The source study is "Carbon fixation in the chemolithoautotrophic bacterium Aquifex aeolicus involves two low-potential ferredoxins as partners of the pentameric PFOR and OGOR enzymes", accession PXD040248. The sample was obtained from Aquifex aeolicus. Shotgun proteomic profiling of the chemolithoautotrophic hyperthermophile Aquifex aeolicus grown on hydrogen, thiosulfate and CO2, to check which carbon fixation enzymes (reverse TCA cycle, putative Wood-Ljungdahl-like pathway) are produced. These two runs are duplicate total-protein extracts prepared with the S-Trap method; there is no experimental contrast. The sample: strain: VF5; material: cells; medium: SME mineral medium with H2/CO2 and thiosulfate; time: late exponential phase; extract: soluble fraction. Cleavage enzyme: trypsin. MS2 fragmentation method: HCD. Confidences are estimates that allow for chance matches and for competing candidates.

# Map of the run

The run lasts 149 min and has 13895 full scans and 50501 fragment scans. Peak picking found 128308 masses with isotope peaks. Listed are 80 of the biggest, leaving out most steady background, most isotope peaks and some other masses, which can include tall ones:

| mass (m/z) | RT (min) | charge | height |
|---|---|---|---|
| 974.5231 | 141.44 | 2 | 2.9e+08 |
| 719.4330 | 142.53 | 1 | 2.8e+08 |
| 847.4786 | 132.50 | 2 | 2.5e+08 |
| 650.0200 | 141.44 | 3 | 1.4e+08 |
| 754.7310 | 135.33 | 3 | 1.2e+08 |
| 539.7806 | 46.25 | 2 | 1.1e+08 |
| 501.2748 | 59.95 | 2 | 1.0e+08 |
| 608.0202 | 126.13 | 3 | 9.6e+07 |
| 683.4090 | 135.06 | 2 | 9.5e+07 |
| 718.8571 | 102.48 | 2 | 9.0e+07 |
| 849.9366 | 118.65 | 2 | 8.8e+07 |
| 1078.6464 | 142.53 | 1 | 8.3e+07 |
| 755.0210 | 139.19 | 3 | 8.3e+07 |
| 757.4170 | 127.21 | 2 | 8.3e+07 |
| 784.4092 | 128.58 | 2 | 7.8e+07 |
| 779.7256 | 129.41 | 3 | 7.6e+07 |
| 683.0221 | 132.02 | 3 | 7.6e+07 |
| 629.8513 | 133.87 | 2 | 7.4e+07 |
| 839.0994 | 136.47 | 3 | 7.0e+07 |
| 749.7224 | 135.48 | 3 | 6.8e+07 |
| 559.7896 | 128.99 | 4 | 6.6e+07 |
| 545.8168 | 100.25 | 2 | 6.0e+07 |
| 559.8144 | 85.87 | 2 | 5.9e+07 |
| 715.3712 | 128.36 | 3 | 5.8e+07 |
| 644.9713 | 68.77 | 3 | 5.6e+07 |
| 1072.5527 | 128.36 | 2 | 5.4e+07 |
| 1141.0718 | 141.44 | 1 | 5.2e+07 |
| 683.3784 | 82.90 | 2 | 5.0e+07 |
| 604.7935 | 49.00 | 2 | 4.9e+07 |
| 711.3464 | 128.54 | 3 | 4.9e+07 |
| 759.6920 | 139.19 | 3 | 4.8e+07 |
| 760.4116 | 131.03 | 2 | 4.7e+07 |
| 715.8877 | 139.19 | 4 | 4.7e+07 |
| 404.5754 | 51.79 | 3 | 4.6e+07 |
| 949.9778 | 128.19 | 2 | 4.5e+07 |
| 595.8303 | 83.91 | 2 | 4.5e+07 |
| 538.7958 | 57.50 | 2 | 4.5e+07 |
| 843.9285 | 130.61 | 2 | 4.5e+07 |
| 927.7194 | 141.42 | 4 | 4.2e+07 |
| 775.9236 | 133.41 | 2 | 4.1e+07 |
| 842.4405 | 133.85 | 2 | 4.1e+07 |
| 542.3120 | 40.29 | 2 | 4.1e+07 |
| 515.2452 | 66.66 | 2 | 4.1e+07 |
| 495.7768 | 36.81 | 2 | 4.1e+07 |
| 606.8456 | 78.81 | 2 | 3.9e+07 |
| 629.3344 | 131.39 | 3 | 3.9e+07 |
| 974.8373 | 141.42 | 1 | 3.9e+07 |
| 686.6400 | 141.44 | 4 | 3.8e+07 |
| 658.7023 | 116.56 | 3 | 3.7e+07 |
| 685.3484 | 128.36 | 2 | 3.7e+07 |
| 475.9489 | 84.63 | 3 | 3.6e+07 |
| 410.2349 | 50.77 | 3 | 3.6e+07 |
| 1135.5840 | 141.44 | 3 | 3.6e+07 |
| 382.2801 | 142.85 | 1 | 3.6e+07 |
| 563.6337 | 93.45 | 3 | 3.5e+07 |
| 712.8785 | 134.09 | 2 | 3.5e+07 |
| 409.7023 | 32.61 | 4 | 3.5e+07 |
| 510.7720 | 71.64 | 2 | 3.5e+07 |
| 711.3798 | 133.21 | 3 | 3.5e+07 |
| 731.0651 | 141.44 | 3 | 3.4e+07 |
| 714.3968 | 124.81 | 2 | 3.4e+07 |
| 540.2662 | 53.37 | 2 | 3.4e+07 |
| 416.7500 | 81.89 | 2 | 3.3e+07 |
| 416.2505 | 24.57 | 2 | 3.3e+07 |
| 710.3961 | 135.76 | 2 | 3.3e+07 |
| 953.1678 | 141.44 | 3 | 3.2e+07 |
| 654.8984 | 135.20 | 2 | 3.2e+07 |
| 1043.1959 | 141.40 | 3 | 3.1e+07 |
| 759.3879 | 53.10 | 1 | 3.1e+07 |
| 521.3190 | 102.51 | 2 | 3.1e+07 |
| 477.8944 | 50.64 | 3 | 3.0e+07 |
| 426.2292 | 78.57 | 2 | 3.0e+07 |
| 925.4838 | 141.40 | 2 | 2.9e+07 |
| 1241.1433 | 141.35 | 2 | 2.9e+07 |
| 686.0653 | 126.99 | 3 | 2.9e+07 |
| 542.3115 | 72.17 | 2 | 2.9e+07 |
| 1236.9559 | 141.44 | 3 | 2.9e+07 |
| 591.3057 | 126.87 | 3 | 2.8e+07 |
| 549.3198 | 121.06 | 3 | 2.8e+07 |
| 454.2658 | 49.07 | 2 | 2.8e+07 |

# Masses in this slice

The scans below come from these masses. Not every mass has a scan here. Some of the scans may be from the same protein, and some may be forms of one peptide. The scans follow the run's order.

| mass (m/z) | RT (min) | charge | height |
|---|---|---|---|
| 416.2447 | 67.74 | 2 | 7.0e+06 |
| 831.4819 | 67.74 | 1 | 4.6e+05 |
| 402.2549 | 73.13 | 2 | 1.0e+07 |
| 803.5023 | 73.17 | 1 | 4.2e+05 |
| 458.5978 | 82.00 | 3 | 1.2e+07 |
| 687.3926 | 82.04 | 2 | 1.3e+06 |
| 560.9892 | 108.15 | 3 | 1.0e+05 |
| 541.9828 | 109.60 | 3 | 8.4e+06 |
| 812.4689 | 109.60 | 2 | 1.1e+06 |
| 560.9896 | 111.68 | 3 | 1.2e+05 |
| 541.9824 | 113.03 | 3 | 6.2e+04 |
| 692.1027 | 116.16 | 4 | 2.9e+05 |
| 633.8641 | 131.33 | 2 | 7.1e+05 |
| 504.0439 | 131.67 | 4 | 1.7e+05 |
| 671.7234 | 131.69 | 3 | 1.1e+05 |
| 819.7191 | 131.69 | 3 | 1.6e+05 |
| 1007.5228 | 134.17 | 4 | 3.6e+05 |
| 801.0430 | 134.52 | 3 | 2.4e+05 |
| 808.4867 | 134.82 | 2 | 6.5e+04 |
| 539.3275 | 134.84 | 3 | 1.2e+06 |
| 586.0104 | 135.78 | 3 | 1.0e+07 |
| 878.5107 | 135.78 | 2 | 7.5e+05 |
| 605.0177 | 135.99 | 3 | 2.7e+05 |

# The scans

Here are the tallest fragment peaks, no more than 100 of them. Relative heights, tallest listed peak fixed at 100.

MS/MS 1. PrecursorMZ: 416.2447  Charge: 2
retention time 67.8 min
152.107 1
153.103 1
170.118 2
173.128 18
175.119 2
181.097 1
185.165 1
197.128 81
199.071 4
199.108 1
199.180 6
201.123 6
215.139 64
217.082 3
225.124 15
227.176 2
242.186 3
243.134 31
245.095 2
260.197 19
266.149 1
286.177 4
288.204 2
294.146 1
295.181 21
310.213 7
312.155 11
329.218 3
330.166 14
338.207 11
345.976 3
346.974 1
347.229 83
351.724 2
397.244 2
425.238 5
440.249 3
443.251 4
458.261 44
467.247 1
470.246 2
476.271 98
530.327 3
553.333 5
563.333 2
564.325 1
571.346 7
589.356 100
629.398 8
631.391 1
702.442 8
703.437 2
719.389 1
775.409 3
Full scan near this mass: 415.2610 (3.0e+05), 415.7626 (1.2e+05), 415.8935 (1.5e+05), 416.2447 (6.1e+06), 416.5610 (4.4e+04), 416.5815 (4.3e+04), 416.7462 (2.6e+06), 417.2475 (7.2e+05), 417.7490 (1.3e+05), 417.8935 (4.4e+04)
Putative peptide: ELLESLK (confident)
From: 5-methyltetrahydropteroyltriglutamate--homocysteine methyltransferase (metE, O67606)
Ions assigned:
- 173.128: int. SL-CO
- 199.071: int. ES-H2O
- 199.180: int. LL-CO
- 201.123: int. SL
- 215.139: a2
- 217.082: int. ES
- 225.124: b2-H2O
- 227.176: int. LL
- 242.186: y2-H2O
- 243.134: b2
- 260.197: y2
- 286.177: y5-H2O 2+
- 295.181: y5 2+
- 312.155: int. LES-H2O
- 329.218: y3-H2O
- 330.166: int. LES
- 338.207: b3-H2O
- 347.229: y3
- 351.724: y6 2+
- 443.251: int. LLES
- 458.261: y4-H2O
- 467.247: b4-H2O
- 476.271: y4
- 571.346: y5-H2O
- 589.356: y5
- 702.442: y6

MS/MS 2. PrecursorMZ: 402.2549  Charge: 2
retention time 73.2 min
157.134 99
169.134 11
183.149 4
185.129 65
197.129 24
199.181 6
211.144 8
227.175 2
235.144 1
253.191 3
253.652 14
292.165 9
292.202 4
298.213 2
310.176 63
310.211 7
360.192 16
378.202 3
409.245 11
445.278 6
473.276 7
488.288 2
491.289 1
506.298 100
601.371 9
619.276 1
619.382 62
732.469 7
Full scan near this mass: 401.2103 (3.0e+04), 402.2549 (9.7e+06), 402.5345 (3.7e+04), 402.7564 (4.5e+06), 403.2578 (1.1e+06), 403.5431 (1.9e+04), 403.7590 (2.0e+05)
Putative peptide: ALLPVYK (confident)
From: 5-methyltetrahydropteroyltriglutamate--homocysteine methyltransferase (metE, O67606)
Ions assigned:
- 157.134: a2
- 169.134: int. PV-CO
- 183.149: int. LP-CO
- 185.129: b2
- 197.129: int. PV
- 199.181: int. LL-CO
- 211.144: int. LP
- 227.175: int. LL
- 253.652: y4 2+
- 292.165: y2-H2O
- 298.213: b3
- 310.176: y2
- 310.211: int. LPV
- 360.192: int. PVY
- 409.245: y3
- 473.276: int. LPVY
- 488.288: y4-H2O
- 506.298: y4
- 619.382: y5
- 732.469: y6

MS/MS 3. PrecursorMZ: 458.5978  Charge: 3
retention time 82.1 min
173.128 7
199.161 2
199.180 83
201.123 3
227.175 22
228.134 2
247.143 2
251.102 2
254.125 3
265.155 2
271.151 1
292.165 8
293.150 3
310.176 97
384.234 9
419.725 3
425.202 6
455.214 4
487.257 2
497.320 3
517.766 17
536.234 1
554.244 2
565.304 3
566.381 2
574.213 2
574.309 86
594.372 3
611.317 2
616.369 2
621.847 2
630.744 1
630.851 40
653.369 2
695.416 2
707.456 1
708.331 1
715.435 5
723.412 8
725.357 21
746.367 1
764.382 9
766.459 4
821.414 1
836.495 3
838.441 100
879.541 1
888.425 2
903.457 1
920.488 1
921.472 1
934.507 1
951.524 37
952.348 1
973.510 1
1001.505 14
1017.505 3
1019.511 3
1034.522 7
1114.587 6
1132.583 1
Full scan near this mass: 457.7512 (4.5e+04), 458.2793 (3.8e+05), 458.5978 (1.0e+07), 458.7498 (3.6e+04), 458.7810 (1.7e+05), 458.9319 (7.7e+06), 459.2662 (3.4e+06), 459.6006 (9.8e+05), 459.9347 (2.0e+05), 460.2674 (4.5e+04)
Putative peptide: LLINRPLEDYK (confident)
From: 5-methyltetrahydropteroyltriglutamate--homocysteine methyltransferase (metE, O67606)
Ions assigned:
- 199.180: a2
- 227.175: b2
- 228.134: int. IN
- 271.151: int. NR
- 292.165: y2-H2O
- 293.150: y2-NH3
- 310.176: y2
- 384.234: int. INR
- 425.202: y3
- 455.214: int. PLED
- 497.320: int. LINR
- 517.766: y8 2+
- 536.234: y4-H2O
- 554.244: y4
- 565.304: y9-H2O 2+
- 574.309: y9 2+
- 621.847: y10-H2O 2+
- 630.851: y10 2+
- 707.456: b6
- 746.367: y6-H2O
- 764.382: y6
- 903.457: y7-NH3
- 920.488: y7
- 1017.505: y8-NH3
- 1034.522: y8

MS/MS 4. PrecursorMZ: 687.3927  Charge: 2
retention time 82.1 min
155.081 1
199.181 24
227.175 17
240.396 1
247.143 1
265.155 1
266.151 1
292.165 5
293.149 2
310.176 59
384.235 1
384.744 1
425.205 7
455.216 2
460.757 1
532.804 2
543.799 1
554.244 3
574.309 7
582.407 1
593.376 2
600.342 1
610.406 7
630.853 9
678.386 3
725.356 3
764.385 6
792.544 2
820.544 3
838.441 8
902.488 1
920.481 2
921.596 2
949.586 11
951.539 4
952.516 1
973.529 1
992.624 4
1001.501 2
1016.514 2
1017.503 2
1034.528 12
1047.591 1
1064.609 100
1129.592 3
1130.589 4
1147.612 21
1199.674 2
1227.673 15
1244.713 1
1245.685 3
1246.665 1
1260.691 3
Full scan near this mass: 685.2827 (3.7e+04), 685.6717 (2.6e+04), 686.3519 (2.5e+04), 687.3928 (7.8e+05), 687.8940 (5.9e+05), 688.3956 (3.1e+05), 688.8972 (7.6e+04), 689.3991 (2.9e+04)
Same neutral mass as scan 3, in a different charge state and at about the same time. Shared peaks include scan 3's y2, y3, y4, y6, y7, y8, y9 2+ and y10 2+.
Putative peptide: LLINRPLEDYK (confident)
From: 5-methyltetrahydropteroyltriglutamate--homocysteine methyltransferase (metE, O67606)
Ions assigned:
- 199.181: a2
- 227.175: b2
- 292.165: y2-H2O
- 293.149: y2-NH3
- 310.176: y2
- 384.235: int. INR
- 425.205: y3
- 455.216: int. PLED
- 532.804: b9 2+
- 554.244: y4
- 574.309: y9 2+
- 582.407: a5
- 593.376: b5-NH3
- 610.406: b5
- 630.853: y10 2+
- 678.386: parent-H2O 2+
- 764.385: y6
- 792.544: a7
- 820.544: b7
- 902.488: y7-H2O
- 920.481: y7
- 949.586: b8
- 1016.514: y8-H2O
- 1017.503: y8-NH3
- 1034.528: y8
- 1047.591: b9-NH3
- 1064.609: b9
- 1129.592: y9-H2O
- 1130.589: y9-NH3
- 1147.612: y9
- 1199.674: a10
- 1227.673: b10
- 1260.691: y10

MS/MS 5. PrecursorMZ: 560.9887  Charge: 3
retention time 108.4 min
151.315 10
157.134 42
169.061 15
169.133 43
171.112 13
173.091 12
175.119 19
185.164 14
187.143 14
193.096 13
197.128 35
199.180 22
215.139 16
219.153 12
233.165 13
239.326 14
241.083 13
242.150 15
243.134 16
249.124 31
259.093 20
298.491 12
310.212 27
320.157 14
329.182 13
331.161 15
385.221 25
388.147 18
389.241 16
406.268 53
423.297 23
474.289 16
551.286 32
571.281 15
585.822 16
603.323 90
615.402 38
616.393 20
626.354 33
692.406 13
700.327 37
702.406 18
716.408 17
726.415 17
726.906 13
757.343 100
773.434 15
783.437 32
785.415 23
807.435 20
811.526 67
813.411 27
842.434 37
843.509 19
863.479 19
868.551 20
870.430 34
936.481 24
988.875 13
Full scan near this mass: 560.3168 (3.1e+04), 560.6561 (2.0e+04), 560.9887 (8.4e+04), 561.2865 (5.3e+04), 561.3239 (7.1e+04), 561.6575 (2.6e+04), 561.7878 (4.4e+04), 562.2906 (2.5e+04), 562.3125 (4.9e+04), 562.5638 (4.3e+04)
Putative peptide: RVEE[Carbamidomethyl]EGLPVIILEK (tentative) or [Carbamidomethyl]-RVEEEGLPVIILEK (doubtful) or RVE[Carbamidomethyl]EEGLPVIILEK (doubtful)
Same sequence; the site is what is uncertain.
From: 5-methyltetrahydropteroyltriglutamate--homocysteine methyltransferase (metE, O67606), if the peptide is right
Ions assigned, taking the likeliest candidate:
- 310.212: int. LPV
- 385.221: b3
- 389.241: y3
- 406.268: y7 2+
- 423.297: int. LPVI
- 571.281: b4
- 615.402: y5
- 700.327: b5
- 757.343: b6
- 811.526: y7
- 842.434: a7
- 870.430: b7

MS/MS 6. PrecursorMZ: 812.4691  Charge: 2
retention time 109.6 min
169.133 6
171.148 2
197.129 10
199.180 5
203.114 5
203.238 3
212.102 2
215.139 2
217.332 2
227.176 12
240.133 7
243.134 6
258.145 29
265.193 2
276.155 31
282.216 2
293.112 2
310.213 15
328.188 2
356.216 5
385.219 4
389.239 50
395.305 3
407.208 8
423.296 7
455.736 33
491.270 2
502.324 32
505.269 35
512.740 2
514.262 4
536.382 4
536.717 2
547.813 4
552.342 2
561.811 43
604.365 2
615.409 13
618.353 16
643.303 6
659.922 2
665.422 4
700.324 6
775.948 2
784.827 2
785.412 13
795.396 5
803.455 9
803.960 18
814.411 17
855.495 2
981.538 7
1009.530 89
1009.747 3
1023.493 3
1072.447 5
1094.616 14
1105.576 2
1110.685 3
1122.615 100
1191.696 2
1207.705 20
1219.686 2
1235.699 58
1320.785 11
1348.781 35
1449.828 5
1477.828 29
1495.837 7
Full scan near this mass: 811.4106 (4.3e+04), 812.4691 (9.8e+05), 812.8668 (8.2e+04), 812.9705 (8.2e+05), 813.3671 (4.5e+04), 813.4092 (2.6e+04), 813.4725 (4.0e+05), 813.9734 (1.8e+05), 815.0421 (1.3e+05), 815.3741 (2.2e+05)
Putative peptide: RVEEEGLPVIILEK (confident)
From: 5-methyltetrahydropteroyltriglutamate--homocysteine methyltransferase (metE, O67606)
Ions assigned:
- 169.133: int. PV-CO
- 197.129: int. PV
- 199.180: int. II-CO
- 215.139: int. LE-CO
- 227.176: int. II
- 243.134: int. LE
- 258.145: y2-H2O
- 276.155: y2
- 310.213: int. LPV
- 356.216: int. ILE
- 385.219: b3
- 389.239: y3
- 407.208: b7 2+
- 423.296: int. LPVI
- 455.736: b8 2+
- 502.324: y4
- 505.269: b9 2+
- 514.262: b4
- 536.382: int. PVIIL
- 561.811: b10 2+
- 615.409: y5
- 618.353: b11 2+
- 643.303: b5
- 665.422: int. PVIILE
- 700.324: b6
- 795.396: b7-H2O
- 803.960: parent-NH3 2+
- 981.538: a9
- 1009.530: b9
- 1094.616: a10
- 1110.685: y10
- 1122.615: b10
- 1207.705: a11
- 1235.699: b11
- 1320.785: a12
- 1348.781: b12
- 1449.828: y13-H2O
- 1477.828: b13

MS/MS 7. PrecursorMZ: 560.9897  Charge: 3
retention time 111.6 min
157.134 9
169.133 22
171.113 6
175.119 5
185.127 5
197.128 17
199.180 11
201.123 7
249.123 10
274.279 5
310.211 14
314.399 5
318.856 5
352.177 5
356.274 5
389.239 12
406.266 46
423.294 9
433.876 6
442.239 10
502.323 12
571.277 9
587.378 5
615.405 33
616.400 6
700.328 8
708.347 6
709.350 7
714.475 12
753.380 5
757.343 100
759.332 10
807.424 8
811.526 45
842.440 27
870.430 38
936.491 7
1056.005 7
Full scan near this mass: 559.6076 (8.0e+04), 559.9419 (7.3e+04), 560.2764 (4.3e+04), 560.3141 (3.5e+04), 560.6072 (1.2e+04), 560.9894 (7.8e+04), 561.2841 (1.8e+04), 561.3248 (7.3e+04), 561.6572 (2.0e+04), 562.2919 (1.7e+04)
Putative peptide: [Carbamidomethyl]-RVEEEGLPVIILEK (tentative) or RVE[Carbamidomethyl]EEGLPVIILEK (doubtful)
Same sequence; the site is what is uncertain.
From: 5-methyltetrahydropteroyltriglutamate--homocysteine methyltransferase (metE, O67606), if the peptide is right
Ions assigned, taking the likeliest candidate:
- 169.133: int. PV-CO
- 171.113: int. GL
- 197.128: int. PV
- 310.211: int. LPV
- 389.239: y3
- 406.266: y7 2+
- 423.294: int. LPVI
- 442.239: b3
- 502.323: y4
- 571.277: b4
- 615.405: y5
- 700.328: b5
- 714.475: y6
- 757.343: b6
- 811.526: y7
- 842.440: a7
- 870.430: b7

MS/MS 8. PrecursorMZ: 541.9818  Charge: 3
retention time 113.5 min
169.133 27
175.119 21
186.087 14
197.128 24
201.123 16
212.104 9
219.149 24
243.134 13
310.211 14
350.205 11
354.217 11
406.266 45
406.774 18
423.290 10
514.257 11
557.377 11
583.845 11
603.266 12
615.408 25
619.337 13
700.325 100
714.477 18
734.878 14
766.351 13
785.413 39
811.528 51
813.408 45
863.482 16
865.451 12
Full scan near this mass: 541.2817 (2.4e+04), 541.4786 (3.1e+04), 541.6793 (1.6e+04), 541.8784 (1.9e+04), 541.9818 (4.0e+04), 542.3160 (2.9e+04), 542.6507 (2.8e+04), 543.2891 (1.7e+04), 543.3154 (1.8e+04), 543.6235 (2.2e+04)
Same neutral mass as scan 6, at another charge, but 4 min later. Recurring here: that scan's b4, b6 and y5.
Putative peptide: RVEEEGLPVIILEK (fairly confident)
From: 5-methyltetrahydropteroyltriglutamate--homocysteine methyltransferase (metE, O67606)
Ions assigned:
- 169.133: int. PV-CO
- 197.128: int. PV
- 243.134: int. LE
- 310.211: int. LPV
- 406.266: y7 2+
- 514.257: b4
- 615.408: y5
- 700.325: b6
- 714.477: y6
- 785.413: a7
- 811.528: y7
- 813.408: b7

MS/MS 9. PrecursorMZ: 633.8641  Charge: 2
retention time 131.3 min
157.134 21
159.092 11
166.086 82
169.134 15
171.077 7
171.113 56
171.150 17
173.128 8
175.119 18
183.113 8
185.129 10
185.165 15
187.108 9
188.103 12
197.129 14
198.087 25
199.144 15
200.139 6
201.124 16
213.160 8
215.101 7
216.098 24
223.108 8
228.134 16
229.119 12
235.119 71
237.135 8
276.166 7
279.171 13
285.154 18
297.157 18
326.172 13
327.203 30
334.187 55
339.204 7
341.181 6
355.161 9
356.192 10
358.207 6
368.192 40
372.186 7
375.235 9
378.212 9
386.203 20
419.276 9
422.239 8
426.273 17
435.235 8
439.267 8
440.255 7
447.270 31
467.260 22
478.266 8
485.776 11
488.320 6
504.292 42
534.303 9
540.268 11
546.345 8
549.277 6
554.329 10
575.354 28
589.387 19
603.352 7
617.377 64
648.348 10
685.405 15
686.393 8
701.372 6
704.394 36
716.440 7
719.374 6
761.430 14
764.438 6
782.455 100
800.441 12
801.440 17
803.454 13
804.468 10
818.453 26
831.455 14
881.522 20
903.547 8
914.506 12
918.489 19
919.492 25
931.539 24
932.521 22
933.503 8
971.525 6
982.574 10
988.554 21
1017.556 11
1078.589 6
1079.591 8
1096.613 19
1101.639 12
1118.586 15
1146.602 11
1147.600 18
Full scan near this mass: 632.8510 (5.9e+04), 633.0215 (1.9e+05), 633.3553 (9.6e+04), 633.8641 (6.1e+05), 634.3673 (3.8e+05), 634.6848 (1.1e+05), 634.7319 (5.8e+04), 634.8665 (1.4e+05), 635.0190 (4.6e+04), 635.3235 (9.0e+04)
Putative peptide: GINTVPHVIGLF (confident)
From: 5-methyltetrahydropteroyltriglutamate--homocysteine methyltransferase (metE, O67606)
Ions assigned:
- 166.086: y1
- 171.113: b2
- 279.171: y2
- 285.154: b3
- 334.187: int. VPH
- 358.207: a4
- 368.192: b4-H2O
- 386.203: b4
- 435.235: int. TVPH
- 447.270: int. PHVI
- 467.260: b5-H2O
- 485.776: b10-H2O 2+
- 504.292: int. PHVIG
- 617.377: int. PHVIGL
- 685.405: y6
- 701.372: b7-H2O
- 719.374: b7
- 782.455: y7
- 800.441: b8-H2O
- 818.453: b8
- 881.522: y8
- 903.547: a9
- 914.506: b9-NH3
- 931.539: b9
- 971.525: b10-NH3
- 982.574: y9
- 988.554: b10
- 1078.589: y10-H2O
- 1079.591: y10-NH3
- 1096.613: y10
- 1101.639: b11

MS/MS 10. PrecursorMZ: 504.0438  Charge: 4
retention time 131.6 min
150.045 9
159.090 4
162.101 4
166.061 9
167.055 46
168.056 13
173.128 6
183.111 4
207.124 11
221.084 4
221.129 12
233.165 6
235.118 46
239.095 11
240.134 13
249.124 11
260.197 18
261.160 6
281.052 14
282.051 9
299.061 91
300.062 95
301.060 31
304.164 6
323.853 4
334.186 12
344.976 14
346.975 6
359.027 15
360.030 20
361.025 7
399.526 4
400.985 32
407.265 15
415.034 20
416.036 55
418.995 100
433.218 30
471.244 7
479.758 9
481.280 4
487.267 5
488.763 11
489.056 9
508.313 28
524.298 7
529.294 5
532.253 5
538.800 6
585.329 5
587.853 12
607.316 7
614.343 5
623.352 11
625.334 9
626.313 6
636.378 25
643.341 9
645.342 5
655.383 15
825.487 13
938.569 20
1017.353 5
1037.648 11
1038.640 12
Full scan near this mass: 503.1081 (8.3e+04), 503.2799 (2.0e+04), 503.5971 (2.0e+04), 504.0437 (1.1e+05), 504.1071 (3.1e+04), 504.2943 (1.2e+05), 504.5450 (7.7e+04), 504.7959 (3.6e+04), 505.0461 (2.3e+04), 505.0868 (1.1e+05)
Putative peptide: EKGINTVPHVIGLFTFLK (confident)
From: 5-methyltetrahydropteroyltriglutamate--homocysteine methyltransferase (metE, O67606)
Ions assigned:
- 240.134: b2-H2O
- 260.197: y2
- 334.186: int. VPH
- 407.265: y3
- 479.758: b9-H2O 2+
- 488.763: b9 2+
- 508.313: y4
- 529.294: b10-H2O 2+
- 585.329: b16 3+
- 587.853: y10 2+
- 614.343: b12-H2O 2+
- 623.352: b12 2+
- 625.334: b6-H2O
- 626.313: b6-NH3
- 636.378: y11 2+
- 643.341: b6
- 655.383: y5
- 825.487: y7
- 938.569: y8
- 1037.648: y9

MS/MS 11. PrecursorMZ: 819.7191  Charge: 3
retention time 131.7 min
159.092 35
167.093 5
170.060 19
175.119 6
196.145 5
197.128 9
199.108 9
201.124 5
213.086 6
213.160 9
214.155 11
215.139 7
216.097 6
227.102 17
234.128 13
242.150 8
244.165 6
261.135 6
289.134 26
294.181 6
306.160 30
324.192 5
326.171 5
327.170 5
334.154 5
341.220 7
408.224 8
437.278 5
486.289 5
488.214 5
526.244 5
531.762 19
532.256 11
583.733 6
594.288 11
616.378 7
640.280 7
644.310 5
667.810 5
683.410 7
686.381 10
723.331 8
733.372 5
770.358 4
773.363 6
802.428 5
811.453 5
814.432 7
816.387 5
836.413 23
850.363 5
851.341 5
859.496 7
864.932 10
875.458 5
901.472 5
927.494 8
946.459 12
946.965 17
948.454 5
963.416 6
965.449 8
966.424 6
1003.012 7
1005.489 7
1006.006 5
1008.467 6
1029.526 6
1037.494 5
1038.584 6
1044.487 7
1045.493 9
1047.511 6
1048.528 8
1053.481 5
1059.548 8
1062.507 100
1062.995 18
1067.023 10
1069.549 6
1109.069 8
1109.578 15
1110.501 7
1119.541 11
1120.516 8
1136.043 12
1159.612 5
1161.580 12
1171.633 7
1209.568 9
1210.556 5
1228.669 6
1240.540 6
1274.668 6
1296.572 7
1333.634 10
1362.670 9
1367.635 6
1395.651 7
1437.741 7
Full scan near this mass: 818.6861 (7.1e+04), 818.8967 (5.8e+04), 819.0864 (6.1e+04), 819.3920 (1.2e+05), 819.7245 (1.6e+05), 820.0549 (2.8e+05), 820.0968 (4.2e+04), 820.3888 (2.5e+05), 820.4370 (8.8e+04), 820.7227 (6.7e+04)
Putative peptide: WFNTNYH[Carbamidomethyl]YLVPELEGENFK (leaning)
From: 5-methyltetrahydropteroyltriglutamate--homocysteine methyltransferase (metE, O67606), if the peptide is right
Ions assigned:
- 159.092: imm W
- 197.128: int. VP
- 199.108: int. PE-CO
- 213.160: int. LV
- 216.097: int. NT
- 227.102: int. PE
- 289.134: y5-NH3 2+
- 294.181: y2
- 306.160: a2
- 326.171: int. VPE
- 334.154: b2
- 408.224: y3
- 531.762: y9 2+
- 583.733: b8-NH3 2+
- 594.288: y5
- 640.280: b9-NH3 2+
- 723.331: y6
- 836.413: y7
- 946.459: y15-NH3 2+
- 946.965: y15-NH3 2+ isotope
- 965.449: y8
- 1005.489: y16 2+
- 1044.487: y9-H2O
- 1045.493: y9-NH3
- 1053.481: y17-H2O 2+
- 1062.507: y9
- 1136.043: y18 2+
- 1161.580: y10
- 1274.668: y11
- 1296.572: b9
- 1395.651: b10
- 1437.741: y12

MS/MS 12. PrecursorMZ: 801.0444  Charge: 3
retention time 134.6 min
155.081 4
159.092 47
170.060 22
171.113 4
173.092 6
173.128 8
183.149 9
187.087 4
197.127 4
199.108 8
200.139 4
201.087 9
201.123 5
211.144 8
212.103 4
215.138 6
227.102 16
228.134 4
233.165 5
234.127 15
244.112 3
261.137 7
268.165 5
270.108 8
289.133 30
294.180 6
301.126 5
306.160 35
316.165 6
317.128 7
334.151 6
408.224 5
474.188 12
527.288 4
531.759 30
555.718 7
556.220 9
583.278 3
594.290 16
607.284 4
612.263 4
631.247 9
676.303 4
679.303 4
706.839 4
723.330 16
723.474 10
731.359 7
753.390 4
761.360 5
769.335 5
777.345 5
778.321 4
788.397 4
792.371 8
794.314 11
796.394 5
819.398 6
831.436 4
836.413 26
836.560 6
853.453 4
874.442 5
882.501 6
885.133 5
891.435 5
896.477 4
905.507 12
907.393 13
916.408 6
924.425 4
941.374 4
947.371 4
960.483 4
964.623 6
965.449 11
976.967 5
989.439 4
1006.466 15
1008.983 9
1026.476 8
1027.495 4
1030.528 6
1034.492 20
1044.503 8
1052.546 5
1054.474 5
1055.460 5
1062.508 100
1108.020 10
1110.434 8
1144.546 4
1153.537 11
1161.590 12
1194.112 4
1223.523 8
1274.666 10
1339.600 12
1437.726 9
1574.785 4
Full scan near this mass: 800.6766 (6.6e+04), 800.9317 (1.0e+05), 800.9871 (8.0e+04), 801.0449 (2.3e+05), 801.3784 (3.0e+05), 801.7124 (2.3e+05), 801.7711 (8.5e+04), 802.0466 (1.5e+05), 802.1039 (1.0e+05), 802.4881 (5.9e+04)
Putative peptide: WFN[Deamidated]TNYHYLVPELEGENFK (fairly confident) or WFNTN[Deamidated]YHYLVPELEGENFK (doubtful)
Same sequence; the site is what is uncertain.
From: 5-methyltetrahydropteroyltriglutamate--homocysteine methyltransferase (metE, O67606)
Ions assigned, taking the likeliest candidate:
- 159.092: imm W
- 197.127: int. VP
- 199.108: int. PE-CO
- 227.102: int. PE
- 289.133: y5-NH3 2+
- 294.180: y2
- 306.160: a2
- 334.151: b2
- 408.224: y3
- 474.188: b7-NH3 2+
- 531.759: y9 2+
- 555.718: b8-NH3 2+
- 556.220: b8-NH3 2+ isotope
- 594.290: y5
- 612.263: b9-NH3 2+
- 723.330: y6
- 819.398: y7-NH3
- 836.413: y7
- 924.425: b15-NH3 2+
- 947.371: b7-NH3
- 965.449: y8
- 976.967: y16 2+
- 1034.492: y17 2+
- 1044.503: y9-H2O
- 1054.474: b17 2+
- 1062.508: y9
- 1108.020: y18 2+
- 1110.434: b8-NH3
- 1144.546: y10-NH3
- 1161.590: y10
- 1223.523: b9-NH3
- 1274.666: y11
- 1339.600: b10
- 1437.726: y12
- 1574.785: y13

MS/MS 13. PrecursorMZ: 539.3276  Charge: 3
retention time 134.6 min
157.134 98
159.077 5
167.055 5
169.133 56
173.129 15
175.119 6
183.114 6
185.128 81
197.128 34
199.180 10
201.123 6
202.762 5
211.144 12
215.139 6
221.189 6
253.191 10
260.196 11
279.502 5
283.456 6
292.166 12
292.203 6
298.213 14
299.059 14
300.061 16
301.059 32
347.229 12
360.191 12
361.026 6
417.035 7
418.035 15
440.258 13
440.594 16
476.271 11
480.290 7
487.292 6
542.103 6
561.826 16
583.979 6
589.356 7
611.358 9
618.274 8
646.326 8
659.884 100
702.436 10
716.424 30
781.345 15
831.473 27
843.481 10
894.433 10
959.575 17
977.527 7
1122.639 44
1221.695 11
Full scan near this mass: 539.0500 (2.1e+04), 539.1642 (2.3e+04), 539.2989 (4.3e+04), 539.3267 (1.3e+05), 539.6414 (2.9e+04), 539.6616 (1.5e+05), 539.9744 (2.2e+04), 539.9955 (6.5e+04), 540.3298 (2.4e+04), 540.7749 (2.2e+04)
Against scan 1, the neutral mass is about 784.49 Da heavier. Recurring here: that scan's y2, y3, y4, y5 and y6.
Putative peptide: ALLPVYKELLESLK (confident)
From: 5-methyltetrahydropteroyltriglutamate--homocysteine methyltransferase (metE, O67606)
Ions assigned:
- 157.134: a2
- 169.133: int. PV-CO
- 173.129: int. SL-CO
- 183.114: int. SL-H2O
- 185.128: b2
- 197.128: int. PV
- 201.123: int. SL
- 211.144: int. LP
- 260.196: y2
- 292.166: int. YK
- 298.213: b3
- 347.229: y3
- 360.191: int. PVY
- 440.258: y11 3+
- 440.594: y11 3+ isotope
- 476.271: y4
- 480.290: y8 2+
- 561.826: y9 2+
- 589.356: y5
- 611.358: y10 2+
- 659.884: y11 2+
- 702.436: y6
- 716.424: y12 2+
- 831.473: y7
- 959.575: y8
- 1122.639: y9
- 1221.695: y10

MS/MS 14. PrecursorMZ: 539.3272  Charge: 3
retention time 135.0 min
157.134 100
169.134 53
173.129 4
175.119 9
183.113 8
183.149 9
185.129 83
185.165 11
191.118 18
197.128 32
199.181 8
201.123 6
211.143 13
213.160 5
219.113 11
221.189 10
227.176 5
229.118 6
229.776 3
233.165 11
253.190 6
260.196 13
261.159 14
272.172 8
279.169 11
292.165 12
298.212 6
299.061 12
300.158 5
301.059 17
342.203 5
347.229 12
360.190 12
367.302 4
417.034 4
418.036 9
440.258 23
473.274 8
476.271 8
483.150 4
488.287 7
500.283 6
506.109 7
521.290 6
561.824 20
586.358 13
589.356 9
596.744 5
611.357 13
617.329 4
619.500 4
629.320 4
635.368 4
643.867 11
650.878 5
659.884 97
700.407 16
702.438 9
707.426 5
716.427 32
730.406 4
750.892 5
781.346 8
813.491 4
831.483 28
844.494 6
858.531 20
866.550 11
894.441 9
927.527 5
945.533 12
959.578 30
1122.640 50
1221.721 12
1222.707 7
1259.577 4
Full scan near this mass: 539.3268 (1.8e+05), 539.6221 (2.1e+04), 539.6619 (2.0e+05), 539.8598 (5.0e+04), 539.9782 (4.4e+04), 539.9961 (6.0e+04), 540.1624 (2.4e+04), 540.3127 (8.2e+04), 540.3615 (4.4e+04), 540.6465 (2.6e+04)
Same precursor as scan 13 and at about the same time. Shared peaks include that scan's y7, y8, y9, y9 2+, y10 2+, y11 2+, y11 3+ and y12 2+.
Putative peptide: ALLPVYKELLESLK (confident)
From: 5-methyltetrahydropteroyltriglutamate--homocysteine methyltransferase (metE, O67606)
Ions assigned:
- 157.134: a2
- 169.134: int. PV-CO
- 173.129: int. SL-CO
- 183.113: int. SL-H2O
- 183.149: int. LP-CO
- 185.129: b2
- 197.128: int. PV
- 199.181: int. LL-CO
- 201.123: int. SL
- 211.143: int. LP
- 227.176: int. LL
- 260.196: y2
- 292.165: int. YK
- 298.212: b3
- 347.229: y3
- 360.190: int. PVY
- 440.258: y11 3+
- 473.274: int. LPVY
- 476.271: y4
- 488.287: int. PVYK
- 561.824: y9 2+
- 589.356: y5
- 611.357: y10 2+
- 617.329: int. PVYKE
- 650.878: y11-H2O 2+
- 659.884: y11 2+
- 702.438: y6
- 707.426: y12-H2O 2+
- 716.427: y12 2+
- 831.483: y7
- 959.578: y8
- 1122.640: y9

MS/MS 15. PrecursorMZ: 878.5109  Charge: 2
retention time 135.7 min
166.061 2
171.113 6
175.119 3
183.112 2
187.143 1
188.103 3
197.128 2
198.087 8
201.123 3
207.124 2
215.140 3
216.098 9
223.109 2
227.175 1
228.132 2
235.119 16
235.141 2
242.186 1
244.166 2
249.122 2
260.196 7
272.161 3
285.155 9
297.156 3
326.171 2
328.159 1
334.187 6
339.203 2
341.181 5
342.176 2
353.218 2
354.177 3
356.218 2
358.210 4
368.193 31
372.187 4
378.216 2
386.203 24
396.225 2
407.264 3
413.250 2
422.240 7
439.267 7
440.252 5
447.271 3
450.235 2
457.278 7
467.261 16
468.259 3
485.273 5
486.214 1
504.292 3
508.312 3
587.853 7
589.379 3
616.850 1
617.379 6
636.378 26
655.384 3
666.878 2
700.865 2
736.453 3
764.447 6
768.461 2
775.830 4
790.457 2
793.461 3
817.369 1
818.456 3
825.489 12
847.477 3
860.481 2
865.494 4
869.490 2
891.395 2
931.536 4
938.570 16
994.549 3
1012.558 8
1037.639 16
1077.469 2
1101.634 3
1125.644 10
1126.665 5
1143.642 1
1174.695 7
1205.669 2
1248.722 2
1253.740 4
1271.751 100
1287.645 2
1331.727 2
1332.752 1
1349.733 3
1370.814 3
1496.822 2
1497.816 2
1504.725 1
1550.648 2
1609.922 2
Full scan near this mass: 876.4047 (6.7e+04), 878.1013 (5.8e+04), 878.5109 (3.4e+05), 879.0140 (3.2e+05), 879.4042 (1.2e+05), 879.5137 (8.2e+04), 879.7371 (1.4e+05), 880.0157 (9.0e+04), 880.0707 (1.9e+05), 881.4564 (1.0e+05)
Compared with scan 10, the neutral mass is about 257.14 Da lighter. Shared peaks include that scan's y3, y4, y5, y7, y8, y9, y10 2+ and y11 2+. Shifted by that mass: scan 10's b6 to 386.203 (b4 here).
Putative peptide: GINTVPHVIGLFTFLK (confident)
From: 5-methyltetrahydropteroyltriglutamate--homocysteine methyltransferase (metE, O67606)
Ions assigned:
- 171.113: b2
- 183.112: int. TV-H2O
- 188.103: int. NT-CO
- 197.128: int. VP
- 198.087: int. NT-H2O
- 201.123: int. TV
- 207.124: int. PH-CO
- 216.098: int. NT
- 228.132: int. IN
- 235.119: int. PH
- 242.186: y2-H2O
- 249.122: int. FT
- 260.196: y2
- 285.155: b3
- 334.187: int. VPH
- 358.210: a4
- 368.193: b4-H2O
- 386.203: b4
- 407.264: y3
- 447.271: int. PHVI
- 457.278: a5
- 467.261: b5-H2O
- 485.273: b5
- 504.292: int. PHVIG
- 508.312: y4
- 587.853: y10 2+
- 617.379: int. PHVIGL
- 636.378: y11 2+
- 655.384: y5
- 768.461: y6
- 790.457: a8
- 793.461: y14 2+
- 818.456: b8
- 825.489: y7
- 931.536: b9
- 938.570: y8
- 1037.639: y9
- 1101.634: b11
- 1174.695: y10
- 1248.722: b12
- 1253.740: y11-H2O
- 1271.751: y11
- 1370.814: y12
- 1496.822: b14
- 1497.816: b14 isotope
- 1609.922: b15

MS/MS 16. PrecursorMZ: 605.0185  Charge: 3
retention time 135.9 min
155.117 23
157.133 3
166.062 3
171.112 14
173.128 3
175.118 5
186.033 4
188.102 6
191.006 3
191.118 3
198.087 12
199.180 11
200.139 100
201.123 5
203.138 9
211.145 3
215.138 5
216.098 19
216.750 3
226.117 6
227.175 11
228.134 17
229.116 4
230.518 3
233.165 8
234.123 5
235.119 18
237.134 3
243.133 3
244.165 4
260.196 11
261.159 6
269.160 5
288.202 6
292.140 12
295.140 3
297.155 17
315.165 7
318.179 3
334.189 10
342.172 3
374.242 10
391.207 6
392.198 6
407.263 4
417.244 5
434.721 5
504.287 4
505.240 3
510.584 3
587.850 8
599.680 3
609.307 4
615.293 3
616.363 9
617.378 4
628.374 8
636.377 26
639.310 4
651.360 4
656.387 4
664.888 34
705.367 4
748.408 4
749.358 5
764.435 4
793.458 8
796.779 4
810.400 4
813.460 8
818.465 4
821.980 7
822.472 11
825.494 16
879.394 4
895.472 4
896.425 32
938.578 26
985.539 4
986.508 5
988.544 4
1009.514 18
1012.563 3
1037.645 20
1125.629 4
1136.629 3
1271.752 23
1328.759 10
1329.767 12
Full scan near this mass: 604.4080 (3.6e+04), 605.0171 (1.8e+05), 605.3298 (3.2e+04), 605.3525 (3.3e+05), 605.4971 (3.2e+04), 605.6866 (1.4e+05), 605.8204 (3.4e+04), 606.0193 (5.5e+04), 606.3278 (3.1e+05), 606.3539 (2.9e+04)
Against scan 15, this peptide measures about 57.03 Da heavier. Recurring here: scan 15's y3, y7, y8, y9, y10 2+, y11, y11 2+ and y14 2+. Moved by the same mass: scan 15's b2 to 228.134, b3 to 342.172, b9 to 988.544.
Putative peptide: [Carbamidomethyl]-GINTVPHVIGLFTFLK (leaning)
From: 5-methyltetrahydropteroyltriglutamate--homocysteine methyltransferase (metE, O67606), if the peptide is right
Ions assigned:
- 200.139: a2
- 228.134: b2
- 260.196: y2
- 297.155: int. NTV-H2O
- 315.165: int. NTV
- 318.179: int. GLF
- 334.189: int. VPH
- 342.172: b3
- 407.263: y3
- 587.850: y10 2+
- 617.378: int. PHVIGL
- 636.377: y11 2+
- 793.458: y14 2+
- 825.494: y7
- 938.578: y8
- 988.544: b9
- 1037.645: y9
- 1271.752: y11

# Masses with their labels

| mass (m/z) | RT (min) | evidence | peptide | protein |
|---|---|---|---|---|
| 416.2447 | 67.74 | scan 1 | ELLESLK | metE |
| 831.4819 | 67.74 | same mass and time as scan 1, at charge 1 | ELLESLK | metE |
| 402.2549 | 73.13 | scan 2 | ALLPVYK | metE |
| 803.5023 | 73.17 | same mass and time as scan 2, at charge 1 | ALLPVYK | metE |
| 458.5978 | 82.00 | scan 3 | LLINRPLEDYK | metE |
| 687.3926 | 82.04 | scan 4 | LLINRPLEDYK | metE |
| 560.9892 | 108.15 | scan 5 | RVEE[Carbamidomethyl]EGLPVIILEK (uncertain) | metE, if the peptide is right |
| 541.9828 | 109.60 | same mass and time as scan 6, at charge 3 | RVEEEGLPVIILEK | metE |
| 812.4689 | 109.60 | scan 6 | RVEEEGLPVIILEK | metE |
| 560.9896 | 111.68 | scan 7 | [Carbamidomethyl]-RVEEEGLPVIILEK (only a guess) | metE, if the peptide is right |
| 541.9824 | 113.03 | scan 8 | RVEEEGLPVIILEK | metE |
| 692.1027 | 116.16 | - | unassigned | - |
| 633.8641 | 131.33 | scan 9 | GINTVPHVIGLF | metE |
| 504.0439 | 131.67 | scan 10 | EKGINTVPHVIGLFTFLK | metE |
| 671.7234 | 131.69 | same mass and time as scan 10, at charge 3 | EKGINTVPHVIGLFTFLK | metE |
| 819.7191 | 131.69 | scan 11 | WFNTNYH[Carbamidomethyl]YLVPELEGENFK (uncertain) | metE, if the peptide is right |
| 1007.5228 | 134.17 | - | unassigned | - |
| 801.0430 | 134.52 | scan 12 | WFN[Deamidated]TNYHYLVPELEGENFK (site uncertain) | metE |
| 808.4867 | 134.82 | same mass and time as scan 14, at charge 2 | ALLPVYKELLESLK | metE |
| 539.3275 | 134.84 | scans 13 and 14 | ALLPVYKELLESLK | metE |
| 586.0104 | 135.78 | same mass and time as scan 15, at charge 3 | GINTVPHVIGLFTFLK | metE |
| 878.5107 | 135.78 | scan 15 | GINTVPHVIGLFTFLK | metE |
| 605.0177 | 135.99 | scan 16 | [Carbamidomethyl]-GINTVPHVIGLFTFLK (uncertain) | metE, if the peptide is right |

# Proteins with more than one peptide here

- Scans 1, 2, 3, 4, 6, 8, 9, 10, 12, 13, 14 and 15: 9 peptides of 5-methyltetrahydropteroyltriglutamate--homocysteine methyltransferase (metE, O67606). These scans cover residues 106-135, 139-156, 163-176 and 189-202 of its 761 residues. Scans 5, 7, 11 and 16 may belong here too.